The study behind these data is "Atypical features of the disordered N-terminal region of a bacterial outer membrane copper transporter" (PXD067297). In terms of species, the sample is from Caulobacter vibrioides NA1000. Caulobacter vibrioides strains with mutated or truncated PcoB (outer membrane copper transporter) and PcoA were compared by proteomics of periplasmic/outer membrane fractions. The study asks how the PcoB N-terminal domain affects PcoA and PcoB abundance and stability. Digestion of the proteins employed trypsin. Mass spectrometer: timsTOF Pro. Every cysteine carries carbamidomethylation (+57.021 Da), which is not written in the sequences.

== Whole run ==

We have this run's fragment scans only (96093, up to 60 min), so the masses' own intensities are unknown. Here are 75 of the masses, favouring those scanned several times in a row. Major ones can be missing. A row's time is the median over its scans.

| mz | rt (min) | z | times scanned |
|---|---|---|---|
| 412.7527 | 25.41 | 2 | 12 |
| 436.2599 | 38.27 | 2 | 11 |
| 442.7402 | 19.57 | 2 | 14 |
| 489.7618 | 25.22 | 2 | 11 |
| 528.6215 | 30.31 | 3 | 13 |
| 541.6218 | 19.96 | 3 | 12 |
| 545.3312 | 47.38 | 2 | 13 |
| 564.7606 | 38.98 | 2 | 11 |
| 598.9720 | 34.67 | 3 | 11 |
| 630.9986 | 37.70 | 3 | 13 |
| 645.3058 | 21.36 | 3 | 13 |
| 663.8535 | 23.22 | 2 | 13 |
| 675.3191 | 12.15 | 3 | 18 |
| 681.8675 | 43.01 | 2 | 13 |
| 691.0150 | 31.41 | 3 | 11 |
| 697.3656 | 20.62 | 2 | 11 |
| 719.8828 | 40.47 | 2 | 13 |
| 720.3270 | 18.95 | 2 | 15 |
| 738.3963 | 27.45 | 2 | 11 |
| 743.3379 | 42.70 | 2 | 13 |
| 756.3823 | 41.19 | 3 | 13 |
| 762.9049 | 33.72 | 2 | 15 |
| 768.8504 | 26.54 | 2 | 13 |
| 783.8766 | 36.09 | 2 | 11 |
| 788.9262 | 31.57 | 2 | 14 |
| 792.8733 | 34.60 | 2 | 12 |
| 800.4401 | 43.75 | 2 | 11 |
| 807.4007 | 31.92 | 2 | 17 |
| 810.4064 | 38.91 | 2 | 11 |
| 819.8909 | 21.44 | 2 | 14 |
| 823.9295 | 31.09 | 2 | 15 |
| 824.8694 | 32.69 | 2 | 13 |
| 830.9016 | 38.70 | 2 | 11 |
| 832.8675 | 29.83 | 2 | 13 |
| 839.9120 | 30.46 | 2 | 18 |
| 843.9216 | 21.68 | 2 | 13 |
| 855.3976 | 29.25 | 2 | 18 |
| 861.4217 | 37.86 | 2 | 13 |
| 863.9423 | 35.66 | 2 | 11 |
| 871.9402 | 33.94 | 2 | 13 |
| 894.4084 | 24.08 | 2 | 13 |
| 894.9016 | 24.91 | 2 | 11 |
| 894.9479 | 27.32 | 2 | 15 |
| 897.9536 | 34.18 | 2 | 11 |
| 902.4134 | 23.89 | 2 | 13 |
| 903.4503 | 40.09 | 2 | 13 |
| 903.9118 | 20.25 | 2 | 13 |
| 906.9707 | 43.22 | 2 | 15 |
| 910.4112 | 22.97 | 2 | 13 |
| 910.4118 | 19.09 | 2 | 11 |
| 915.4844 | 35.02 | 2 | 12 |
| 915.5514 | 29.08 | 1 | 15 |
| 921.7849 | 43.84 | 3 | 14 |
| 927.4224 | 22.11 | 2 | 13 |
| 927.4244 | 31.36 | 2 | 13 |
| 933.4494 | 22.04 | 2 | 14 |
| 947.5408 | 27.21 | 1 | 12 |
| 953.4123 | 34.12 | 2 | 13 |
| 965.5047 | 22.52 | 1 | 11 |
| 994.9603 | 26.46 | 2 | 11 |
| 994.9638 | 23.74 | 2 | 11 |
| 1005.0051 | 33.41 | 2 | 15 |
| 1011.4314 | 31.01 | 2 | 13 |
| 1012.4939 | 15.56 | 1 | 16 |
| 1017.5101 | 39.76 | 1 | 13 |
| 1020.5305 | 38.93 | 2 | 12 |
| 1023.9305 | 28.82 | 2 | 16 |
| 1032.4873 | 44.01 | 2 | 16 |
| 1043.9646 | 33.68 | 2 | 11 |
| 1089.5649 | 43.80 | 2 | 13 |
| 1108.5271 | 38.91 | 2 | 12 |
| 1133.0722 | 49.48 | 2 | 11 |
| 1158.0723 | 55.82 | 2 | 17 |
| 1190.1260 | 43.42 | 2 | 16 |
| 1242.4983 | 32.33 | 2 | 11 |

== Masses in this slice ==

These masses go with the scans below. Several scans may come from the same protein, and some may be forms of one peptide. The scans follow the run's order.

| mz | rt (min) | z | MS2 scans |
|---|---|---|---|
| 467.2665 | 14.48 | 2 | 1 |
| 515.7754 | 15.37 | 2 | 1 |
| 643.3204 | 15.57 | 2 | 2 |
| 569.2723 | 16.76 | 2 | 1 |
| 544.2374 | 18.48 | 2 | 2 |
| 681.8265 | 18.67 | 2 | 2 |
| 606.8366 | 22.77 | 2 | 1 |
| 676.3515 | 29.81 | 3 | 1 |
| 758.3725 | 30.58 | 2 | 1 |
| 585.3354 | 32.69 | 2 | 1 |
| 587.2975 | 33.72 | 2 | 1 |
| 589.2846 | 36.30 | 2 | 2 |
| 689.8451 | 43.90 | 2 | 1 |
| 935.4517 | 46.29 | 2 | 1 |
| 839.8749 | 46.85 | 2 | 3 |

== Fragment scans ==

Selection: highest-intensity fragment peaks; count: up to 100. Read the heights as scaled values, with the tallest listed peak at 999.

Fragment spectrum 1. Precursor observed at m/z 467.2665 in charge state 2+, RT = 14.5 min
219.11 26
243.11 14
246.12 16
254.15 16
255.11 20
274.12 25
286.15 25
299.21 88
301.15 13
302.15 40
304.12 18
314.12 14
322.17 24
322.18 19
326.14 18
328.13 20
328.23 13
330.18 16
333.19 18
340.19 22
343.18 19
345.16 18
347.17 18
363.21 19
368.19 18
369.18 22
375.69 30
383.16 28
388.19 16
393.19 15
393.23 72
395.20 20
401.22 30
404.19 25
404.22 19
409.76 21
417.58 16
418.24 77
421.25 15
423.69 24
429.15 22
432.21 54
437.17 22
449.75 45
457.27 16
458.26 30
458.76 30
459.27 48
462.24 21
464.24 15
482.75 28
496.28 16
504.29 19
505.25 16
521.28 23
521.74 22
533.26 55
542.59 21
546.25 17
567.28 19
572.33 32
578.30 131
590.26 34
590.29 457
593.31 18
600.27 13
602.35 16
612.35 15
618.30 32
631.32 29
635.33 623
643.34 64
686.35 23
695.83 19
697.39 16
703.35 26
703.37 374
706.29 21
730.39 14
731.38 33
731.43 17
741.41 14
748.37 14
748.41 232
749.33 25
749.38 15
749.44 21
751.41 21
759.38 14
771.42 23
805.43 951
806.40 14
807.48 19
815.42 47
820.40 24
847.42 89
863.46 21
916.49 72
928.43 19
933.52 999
Peptide call: KGIGGQAFR [99%]
From: Type I protein secretion ATP-binding protein RsaD (rsaD, A0A0H3C5F7)
Fragment ions: 322.18 is y2+; 393.23 is y3+; 521.28 is y4+; 578.30 is y5+; 635.33 is y6+; 748.41 is y7+; 805.43 is y8+; 299.21 is b3+; 612.35 is b7+; 618.30 is y6-NH3+; 731.38 is y7-NH3+; 458.26 is precursor-H2O++; 933.52 is precursor+; 243.11 is int GGQ; 347.17 is int QAF; 458.76 is precursor-H2O++ M+1
Likely co-fragmented peptide: ACLGDGVSR [z=2] - 345.16 is b3+; 418.24 is y4+; 590.29 is y6+; 703.37 is y7+

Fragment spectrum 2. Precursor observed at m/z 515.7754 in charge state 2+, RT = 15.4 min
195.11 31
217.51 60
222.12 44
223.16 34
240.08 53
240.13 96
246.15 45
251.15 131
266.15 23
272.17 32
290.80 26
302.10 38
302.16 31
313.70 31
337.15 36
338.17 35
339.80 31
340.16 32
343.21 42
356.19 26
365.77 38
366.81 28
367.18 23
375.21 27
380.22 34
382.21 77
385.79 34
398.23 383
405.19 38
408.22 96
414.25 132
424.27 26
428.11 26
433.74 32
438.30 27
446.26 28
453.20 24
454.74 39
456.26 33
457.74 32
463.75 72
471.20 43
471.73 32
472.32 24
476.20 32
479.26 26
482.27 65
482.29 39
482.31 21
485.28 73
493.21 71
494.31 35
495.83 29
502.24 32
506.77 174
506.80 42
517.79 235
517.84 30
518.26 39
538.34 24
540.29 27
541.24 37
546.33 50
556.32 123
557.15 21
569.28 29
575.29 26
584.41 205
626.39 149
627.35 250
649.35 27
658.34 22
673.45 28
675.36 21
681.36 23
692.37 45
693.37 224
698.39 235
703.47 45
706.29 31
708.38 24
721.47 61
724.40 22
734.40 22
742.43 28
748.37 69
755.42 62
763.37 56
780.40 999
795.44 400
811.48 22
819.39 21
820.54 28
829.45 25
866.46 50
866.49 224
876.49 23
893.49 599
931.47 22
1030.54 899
Peptide call: HLSTFAQAR [95%]
From: Tryptophan halogenase superfamily protein (CCNA_01831, A0A0H3C7I5)
Fragment ions: 246.15 is y2+; 693.37 is y6+; 780.40 is y7+; 893.49 is y8+; 251.15 is b2+; 575.29 is y5-NH3+; 675.36 is y6-H2O+; 763.37 is y7-NH3+; 223.16 is a2+; 506.77 is precursor-H2O++; 1030.54 is precursor+

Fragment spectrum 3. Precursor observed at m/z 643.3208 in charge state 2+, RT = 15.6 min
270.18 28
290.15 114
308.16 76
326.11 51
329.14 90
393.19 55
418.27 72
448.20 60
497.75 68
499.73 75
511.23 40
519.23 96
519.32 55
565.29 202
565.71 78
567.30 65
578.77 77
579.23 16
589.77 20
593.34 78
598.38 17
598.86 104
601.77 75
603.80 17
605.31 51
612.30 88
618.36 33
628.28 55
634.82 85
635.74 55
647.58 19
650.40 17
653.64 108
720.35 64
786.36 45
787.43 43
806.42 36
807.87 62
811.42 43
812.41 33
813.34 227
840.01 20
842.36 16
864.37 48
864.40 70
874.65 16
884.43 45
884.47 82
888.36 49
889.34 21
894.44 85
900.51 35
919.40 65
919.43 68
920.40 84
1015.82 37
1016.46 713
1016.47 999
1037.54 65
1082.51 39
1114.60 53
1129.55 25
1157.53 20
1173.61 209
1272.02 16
Peptide call: GVLPAERDEDGK [98%]
From: Uncharacterized protein (CCNA_00484, A0A0H3C3U6)
Fragment ions: 448.20 is y4+; 919.40 is y8+; 1016.46 is y9+; 1129.55 is y10+; 565.29 is y10++; 270.18 is b3+; 567.30 is b6+; 1082.51 is b10+; 499.73 is y9-H2O++; 634.82 is precursor-NH3++

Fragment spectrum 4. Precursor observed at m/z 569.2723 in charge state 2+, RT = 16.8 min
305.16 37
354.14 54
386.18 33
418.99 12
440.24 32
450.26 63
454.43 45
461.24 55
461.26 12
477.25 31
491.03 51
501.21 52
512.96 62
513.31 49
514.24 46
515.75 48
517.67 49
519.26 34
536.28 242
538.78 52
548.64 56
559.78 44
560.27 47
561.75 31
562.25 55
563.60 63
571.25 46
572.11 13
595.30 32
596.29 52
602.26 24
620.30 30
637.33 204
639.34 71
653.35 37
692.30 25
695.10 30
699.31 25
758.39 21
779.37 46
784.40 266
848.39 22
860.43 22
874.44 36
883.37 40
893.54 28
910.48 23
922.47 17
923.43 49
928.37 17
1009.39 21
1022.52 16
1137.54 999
Peptide call: SEHFTPYTR [99%]
From: Tryptophan halogenase superfamily protein (CCNA_01831, A0A0H3C7I5)
Fragment ions: 536.28 is y4+; 637.33 is y5+; 784.40 is y6+; 461.24 is y7++; 354.14 is b3+; 501.21 is b4+; 602.26 is b5+; 699.31 is b6+; 519.26 is y4-NH3+; 620.30 is y5-NH3+; 560.27 is precursor-H2O++; 1137.54 is precursor+; 386.18 is int HFT

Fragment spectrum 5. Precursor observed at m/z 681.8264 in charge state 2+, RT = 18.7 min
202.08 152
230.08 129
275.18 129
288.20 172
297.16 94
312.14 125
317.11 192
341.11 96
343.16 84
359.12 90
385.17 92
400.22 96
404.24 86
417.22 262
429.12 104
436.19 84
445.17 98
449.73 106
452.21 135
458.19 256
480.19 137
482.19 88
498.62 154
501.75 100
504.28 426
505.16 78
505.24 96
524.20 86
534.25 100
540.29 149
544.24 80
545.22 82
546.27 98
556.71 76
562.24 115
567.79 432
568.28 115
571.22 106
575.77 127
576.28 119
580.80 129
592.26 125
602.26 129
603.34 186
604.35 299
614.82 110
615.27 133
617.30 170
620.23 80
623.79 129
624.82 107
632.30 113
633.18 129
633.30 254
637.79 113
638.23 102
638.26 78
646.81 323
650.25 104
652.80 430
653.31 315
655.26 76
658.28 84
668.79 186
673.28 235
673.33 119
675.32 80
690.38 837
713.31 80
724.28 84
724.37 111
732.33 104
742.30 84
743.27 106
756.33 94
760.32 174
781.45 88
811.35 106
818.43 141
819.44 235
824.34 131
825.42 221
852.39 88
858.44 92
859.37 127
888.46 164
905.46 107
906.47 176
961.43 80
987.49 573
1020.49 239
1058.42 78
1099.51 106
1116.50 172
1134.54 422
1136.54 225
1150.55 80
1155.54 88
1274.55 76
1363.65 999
Peptide call: not identified

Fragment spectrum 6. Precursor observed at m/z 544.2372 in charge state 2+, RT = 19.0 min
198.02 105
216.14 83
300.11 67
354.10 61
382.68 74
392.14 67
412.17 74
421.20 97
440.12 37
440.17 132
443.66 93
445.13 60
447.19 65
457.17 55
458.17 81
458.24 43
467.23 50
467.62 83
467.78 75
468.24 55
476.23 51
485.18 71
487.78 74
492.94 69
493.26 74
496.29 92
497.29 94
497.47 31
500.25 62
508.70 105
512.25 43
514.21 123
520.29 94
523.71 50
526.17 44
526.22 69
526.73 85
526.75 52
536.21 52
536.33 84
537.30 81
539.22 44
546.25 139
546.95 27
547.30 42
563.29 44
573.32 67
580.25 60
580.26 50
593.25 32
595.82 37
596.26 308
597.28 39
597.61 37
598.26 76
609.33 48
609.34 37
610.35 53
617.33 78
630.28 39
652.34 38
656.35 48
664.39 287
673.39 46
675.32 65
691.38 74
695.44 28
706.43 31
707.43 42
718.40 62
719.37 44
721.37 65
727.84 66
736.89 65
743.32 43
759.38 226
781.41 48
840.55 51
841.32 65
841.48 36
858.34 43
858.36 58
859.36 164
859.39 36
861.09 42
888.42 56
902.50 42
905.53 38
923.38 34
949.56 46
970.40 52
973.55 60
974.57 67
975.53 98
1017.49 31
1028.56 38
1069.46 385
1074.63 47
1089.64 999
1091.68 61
Peptide call: QTDFEYER [90%]
From: Tryptophan halogenase superfamily protein (CCNA_01831, A0A0H3C7I5)
Fragment ions: 467.23 is y3+; 596.26 is y4+; 743.32 is y5+; 858.36 is y6+; 841.32 is y6-NH3+

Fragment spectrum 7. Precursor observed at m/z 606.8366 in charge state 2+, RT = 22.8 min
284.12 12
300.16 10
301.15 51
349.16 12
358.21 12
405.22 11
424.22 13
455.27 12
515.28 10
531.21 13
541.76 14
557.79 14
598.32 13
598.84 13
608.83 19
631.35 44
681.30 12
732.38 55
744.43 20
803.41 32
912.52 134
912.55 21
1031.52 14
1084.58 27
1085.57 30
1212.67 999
Peptide call: KGDPALNALSAR [90%]
From: Alpha/beta hydrolase family protein (CCNA_02851, A0A0H3CD92)
Fragment ions: 631.35 is y6+; 744.43 is y7+; 912.52 is y9+; 1084.58 is y11+; 301.15 is b3+; 284.12 is b3-NH3+; 598.32 is precursor-NH3++; 1085.57 is y11+ M+1

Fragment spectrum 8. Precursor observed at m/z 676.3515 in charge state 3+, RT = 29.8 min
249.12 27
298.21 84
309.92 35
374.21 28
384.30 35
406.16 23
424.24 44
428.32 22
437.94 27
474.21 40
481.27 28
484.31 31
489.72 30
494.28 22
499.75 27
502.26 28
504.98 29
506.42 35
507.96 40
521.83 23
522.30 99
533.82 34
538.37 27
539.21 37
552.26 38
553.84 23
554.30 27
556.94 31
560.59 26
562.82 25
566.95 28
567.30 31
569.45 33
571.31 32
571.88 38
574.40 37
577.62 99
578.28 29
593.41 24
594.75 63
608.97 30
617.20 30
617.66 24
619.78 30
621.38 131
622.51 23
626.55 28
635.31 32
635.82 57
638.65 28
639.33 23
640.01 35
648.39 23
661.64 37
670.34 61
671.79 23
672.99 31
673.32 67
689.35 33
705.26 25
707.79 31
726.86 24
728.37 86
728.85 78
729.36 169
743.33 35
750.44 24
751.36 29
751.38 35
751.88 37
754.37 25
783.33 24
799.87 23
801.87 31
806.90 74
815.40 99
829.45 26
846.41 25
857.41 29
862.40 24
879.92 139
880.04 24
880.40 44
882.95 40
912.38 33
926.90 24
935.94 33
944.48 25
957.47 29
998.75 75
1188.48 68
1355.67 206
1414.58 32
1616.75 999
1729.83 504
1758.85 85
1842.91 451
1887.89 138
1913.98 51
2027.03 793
Peptide call: LALICTSARPDTPEQAAGR [99%]
From: Alpha/beta hydrolase family protein (CCNA_02851, A0A0H3CD92)
Fragment ions: 374.21 is y4+; 502.26 is y5+; 728.37 is y7+; 1355.67 is y13+; 728.85 is y14++; 1616.75 is y15+; 1729.83 is y16+; 1842.91 is y17+; 1913.98 is y18+; 957.47 is y18++; 638.65 is y18+++; 298.21 is b3+; 799.87 is y15-H2O++; 754.37 is b14-H2O++; 670.34 is precursor-H2O+++; 2027.03 is precursor+

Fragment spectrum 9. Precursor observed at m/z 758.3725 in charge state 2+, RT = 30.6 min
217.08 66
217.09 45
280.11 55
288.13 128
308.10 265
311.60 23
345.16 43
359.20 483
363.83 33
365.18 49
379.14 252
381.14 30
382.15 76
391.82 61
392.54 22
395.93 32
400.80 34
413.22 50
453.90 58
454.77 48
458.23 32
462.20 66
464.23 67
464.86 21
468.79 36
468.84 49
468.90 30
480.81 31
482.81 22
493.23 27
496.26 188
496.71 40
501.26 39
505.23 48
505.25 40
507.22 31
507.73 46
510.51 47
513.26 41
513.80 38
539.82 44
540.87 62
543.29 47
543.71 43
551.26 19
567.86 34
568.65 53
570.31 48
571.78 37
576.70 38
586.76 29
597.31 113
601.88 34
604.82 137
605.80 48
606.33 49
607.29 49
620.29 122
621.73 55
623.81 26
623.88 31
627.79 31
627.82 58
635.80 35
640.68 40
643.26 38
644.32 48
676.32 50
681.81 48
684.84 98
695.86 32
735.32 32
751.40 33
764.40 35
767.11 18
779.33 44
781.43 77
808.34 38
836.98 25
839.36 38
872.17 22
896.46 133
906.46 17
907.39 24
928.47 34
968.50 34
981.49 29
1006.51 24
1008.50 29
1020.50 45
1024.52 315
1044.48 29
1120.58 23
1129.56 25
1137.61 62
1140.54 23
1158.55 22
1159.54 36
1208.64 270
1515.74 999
Peptide call: FCALGADALTHPSR [99%]
From: Alpha/beta hydrolase family protein (CCNA_02851, A0A0H3CD92)
Fragment ions: 359.20 is y3+; 496.26 is y4+; 597.31 is y5+; 781.43 is y7+; 896.46 is y8+; 1024.52 is y10+; 1137.61 is y11+; 1208.64 is y12+; 604.82 is y12++; 684.84 is y13++; 308.10 is b2+; 379.14 is b3+; 620.29 is b6+; 735.32 is b7+; 1020.50 is b10+; 764.40 is y7-NH3+; 1006.51 is y10-H2O+; 1120.58 is y11-NH3+; 676.32 is y13-NH3++; 1515.74 is precursor+; 345.16 is int CAL

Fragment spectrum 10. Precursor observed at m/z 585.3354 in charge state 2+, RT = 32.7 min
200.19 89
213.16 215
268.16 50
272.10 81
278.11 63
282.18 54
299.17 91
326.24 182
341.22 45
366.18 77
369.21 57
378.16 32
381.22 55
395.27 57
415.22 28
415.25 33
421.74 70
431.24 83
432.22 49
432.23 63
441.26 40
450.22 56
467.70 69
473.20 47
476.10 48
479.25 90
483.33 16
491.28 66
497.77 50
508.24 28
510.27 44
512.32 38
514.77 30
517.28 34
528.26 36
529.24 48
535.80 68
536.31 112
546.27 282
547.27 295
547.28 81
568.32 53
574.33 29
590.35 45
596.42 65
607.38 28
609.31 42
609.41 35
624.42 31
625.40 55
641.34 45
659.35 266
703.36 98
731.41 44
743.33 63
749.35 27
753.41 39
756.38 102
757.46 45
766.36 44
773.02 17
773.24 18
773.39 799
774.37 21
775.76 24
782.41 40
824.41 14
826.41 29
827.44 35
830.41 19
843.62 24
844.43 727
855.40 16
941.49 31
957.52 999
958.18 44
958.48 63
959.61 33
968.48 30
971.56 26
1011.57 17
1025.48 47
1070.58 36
Peptide call: VLLANLDGAQR [99%]
From: Tryptophan halogenase superfamily protein (CCNA_01831, A0A0H3C7I5)
Fragment ions: 431.24 is y4+; 546.27 is y5+; 659.35 is y6+; 773.39 is y7+; 844.43 is y8+; 957.52 is y9+; 479.25 is y9++; 1070.58 is y10+; 535.80 is y10++; 213.16 is b2+; 326.24 is b3+; 624.42 is b6+; 529.24 is y5-NH3+; 641.34 is y6-H2O+; 756.38 is y7-NH3+; 826.41 is y8-H2O+; 607.38 is b6-NH3+

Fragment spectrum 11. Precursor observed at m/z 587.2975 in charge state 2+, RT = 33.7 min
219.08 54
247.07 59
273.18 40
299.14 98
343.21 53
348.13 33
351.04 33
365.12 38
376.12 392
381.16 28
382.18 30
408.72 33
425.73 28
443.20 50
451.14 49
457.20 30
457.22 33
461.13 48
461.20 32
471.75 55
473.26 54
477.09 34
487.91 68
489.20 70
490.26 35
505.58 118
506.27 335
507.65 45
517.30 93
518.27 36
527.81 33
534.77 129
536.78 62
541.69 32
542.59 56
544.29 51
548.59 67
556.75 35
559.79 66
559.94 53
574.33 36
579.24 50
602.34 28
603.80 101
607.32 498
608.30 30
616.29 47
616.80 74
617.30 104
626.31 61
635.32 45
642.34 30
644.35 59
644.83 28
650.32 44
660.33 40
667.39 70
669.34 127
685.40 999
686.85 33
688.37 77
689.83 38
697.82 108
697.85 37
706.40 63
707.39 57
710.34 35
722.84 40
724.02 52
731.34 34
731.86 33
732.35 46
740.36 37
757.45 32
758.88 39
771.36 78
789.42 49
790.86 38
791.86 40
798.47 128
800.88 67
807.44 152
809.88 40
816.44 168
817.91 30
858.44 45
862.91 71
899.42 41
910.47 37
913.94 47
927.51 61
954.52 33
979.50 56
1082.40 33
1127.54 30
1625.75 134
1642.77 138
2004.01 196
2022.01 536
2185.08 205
Peptide call: DMEIPATLQR [90%]
From: Tryptophan halogenase superfamily protein (CCNA_01831, A0A0H3C7I5)
Fragment ions: 517.30 is y4+; 685.40 is y6+; 343.21 is y6++; 798.47 is y7+; 927.51 is y8+; 247.07 is b2+; 376.12 is b3+; 489.20 is b4+; 667.39 is y6-H2O+; 219.08 is a2+; 348.13 is a3+; 461.20 is a4+
Likely co-fragmented peptide: YYSTRPFVQHDFTVTYAPR [z=4] - 506.27 is y4+; 607.32 is y5+; 1642.77 is b13+; 2022.01 is y17+; 2185.08 is y18+

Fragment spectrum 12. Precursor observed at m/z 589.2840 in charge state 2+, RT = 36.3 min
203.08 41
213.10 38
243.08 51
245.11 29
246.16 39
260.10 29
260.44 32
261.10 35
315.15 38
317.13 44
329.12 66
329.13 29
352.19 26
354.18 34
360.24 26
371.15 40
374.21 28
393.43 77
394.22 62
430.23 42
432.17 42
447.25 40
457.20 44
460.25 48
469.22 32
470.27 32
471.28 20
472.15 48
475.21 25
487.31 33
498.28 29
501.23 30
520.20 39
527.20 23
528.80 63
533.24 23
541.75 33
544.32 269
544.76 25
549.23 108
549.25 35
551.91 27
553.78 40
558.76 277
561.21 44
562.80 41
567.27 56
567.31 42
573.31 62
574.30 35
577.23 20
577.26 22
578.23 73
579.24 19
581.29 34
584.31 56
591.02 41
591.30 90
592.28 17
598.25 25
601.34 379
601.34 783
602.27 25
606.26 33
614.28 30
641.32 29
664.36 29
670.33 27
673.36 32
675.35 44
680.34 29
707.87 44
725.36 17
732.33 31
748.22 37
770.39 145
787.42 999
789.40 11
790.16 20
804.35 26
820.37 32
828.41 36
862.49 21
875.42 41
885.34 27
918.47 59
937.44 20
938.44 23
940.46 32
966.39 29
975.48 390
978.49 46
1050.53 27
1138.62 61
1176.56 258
Peptide call: AMGMWGGLQAR [99%]
From: Type I protein secretion ATP-binding protein RsaD (rsaD, A0A0H3C5F7)
Fragment ions: 246.16 is y2+; 374.21 is y3+; 544.32 is y5+; 601.34 is y6+; 787.42 is y7+; 394.22 is y7++; 918.47 is y8+; 975.48 is y9+; 203.08 is b2+; 260.10 is b3+; 577.23 is b5+; 804.35 is b8+; 470.27 is y4-NH3+; 584.31 is y6-NH3+; 770.39 is y7-NH3+; 432.17 is int GMWG

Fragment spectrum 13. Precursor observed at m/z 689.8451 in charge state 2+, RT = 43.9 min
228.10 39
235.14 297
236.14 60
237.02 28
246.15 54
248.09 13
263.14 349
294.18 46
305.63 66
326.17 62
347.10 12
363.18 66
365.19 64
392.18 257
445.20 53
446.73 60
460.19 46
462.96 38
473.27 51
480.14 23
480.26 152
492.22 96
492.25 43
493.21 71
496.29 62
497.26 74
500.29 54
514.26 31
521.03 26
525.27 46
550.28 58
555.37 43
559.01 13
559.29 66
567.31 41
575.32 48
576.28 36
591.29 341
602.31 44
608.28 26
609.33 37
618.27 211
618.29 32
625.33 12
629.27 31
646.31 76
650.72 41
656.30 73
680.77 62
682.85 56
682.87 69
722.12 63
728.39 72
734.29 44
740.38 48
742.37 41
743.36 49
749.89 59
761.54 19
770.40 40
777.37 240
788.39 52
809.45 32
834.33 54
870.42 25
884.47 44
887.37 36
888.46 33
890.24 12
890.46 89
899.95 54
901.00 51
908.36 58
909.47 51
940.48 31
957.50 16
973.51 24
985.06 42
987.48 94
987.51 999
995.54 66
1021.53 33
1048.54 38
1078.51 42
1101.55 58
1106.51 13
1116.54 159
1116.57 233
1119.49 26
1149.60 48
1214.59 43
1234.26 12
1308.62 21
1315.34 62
Peptide call: YVEPLWVEGMR [99%]
From: Uncharacterized protein (CCNA_00484, A0A0H3C3U6)
Fragment ions: 363.18 is y3+; 492.22 is y4+; 591.29 is y5+; 777.37 is y6+; 890.46 is y7+; 987.51 is y8+; 1116.54 is y9+; 263.14 is b2+; 392.18 is b3+; 788.39 is b6+; 550.28 is y9-NH3++; 235.14 is a2+; 326.17 is int VEP; 496.29 is int PLWV; 625.33 is int PLWVE

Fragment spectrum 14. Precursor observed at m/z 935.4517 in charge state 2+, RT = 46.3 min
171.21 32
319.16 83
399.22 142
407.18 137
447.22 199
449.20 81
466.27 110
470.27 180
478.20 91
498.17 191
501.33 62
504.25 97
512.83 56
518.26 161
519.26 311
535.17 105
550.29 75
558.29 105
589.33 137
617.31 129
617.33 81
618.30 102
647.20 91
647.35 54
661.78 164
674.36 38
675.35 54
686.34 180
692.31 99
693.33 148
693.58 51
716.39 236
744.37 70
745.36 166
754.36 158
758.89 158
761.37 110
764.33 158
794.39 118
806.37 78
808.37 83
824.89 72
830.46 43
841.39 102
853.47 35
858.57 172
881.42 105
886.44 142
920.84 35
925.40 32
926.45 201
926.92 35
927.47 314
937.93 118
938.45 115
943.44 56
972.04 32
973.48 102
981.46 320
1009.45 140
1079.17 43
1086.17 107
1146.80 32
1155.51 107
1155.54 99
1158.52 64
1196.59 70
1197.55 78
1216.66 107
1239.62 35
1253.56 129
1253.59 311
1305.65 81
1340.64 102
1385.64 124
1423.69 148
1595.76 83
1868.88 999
Peptide call: VAFEAVGSQAFAPFEDGK [90%]
From: DNA transformation protein tfoX (tfoX, A0A0H3C591)
Fragment ions: 319.16 is y3+; 692.31 is y6+; 981.46 is y9+; 1253.59 is y12+; 1423.69 is y14+; 447.22 is b4+; 518.26 is b5+; 617.33 is b6+; 674.36 is b7+; 761.37 is b8+; 745.36 is y7-H2O+; 841.39 is y16-H2O++; 943.44 is b10-NH3+; 589.33 is a6+; 926.45 is precursor-H2O++; 926.92 is precursor-NH3++

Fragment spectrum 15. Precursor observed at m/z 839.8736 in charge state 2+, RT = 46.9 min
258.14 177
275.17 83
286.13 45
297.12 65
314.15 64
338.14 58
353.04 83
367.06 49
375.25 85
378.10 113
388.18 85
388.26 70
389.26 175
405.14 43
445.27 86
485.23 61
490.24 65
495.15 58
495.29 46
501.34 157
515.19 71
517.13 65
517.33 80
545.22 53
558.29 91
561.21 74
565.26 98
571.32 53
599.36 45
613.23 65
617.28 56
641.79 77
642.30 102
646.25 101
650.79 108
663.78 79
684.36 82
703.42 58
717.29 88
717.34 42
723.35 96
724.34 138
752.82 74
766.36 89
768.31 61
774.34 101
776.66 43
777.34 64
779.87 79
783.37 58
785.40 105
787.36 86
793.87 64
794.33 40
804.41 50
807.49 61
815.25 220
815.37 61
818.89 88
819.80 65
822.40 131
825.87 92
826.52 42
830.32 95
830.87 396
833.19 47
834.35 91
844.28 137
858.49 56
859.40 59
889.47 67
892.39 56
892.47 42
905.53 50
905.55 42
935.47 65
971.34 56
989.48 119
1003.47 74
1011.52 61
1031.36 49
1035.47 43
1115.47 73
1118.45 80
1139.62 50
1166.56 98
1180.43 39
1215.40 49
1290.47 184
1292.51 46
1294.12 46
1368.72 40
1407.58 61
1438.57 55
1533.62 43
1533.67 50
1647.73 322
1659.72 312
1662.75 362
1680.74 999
Peptide call: unassigned

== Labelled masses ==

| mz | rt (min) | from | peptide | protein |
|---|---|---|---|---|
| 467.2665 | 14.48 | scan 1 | KGIGGQAFR | rsaD |
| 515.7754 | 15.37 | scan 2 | HLSTFAQAR | Tryptophan halogenase superfamily protein (A0A0H3C7I5) |
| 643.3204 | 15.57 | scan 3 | GVLPAERDEDGK | Uncharacterized protein (A0A0H3C3U6) |
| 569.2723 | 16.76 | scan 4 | SEHFTPYTR | Tryptophan halogenase superfamily protein (A0A0H3C7I5) |
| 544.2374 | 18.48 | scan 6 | QTDFEYER | Tryptophan halogenase superfamily protein (A0A0H3C7I5) |
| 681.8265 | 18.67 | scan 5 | unknown | - |
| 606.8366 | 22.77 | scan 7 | KGDPALNALSAR | Alpha/beta hydrolase family protein (A0A0H3CD92) |
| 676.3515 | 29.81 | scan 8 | LALICTSARPDTPEQAAGR | Alpha/beta hydrolase family protein (A0A0H3CD92) |
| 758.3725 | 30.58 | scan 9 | FCALGADALTHPSR | Alpha/beta hydrolase family protein (A0A0H3CD92) |
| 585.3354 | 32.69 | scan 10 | VLLANLDGAQR | Tryptophan halogenase superfamily protein (A0A0H3C7I5) |
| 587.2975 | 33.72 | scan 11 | DMEIPATLQR | Tryptophan halogenase superfamily protein (A0A0H3C7I5) |
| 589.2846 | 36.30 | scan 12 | AMGMWGGLQAR | rsaD |
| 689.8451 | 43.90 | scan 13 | YVEPLWVEGMR | Uncharacterized protein (A0A0H3C3U6) |
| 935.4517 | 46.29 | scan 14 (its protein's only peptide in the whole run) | VAFEAVGSQAFAPFEDGK | tfoX (rests on one peptide) |
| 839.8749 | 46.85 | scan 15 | unknown | - |

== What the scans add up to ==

- Scans 1 and 12: 2 peptides of Type I protein secretion ATP-binding protein RsaD (rsaD, A0A0H3C5F7). These scans cover residues 112-120 and 208-218 of its 578 residues.
- Scans 2, 4, 6, 10 and 11: 5 peptides of Tryptophan halogenase superfamily protein (CCNA_01831, A0A0H3C7I5). These scans cover residues 168-176, 252-260, 297-307, 376-383 and 408-417 of its 507 residues.
- Scans 3 and 13: 2 peptides of Uncharacterized protein (CCNA_00484, A0A0H3C3U6). These scans cover residues 84-95 and 210-220 of its 233 residues.
- Scans 7, 8 and 9: 3 peptides of Alpha/beta hydrolase family protein (CCNA_02851, A0A0H3CD92). These scans cover residues 82-100 and 115-140 of its 230 residues.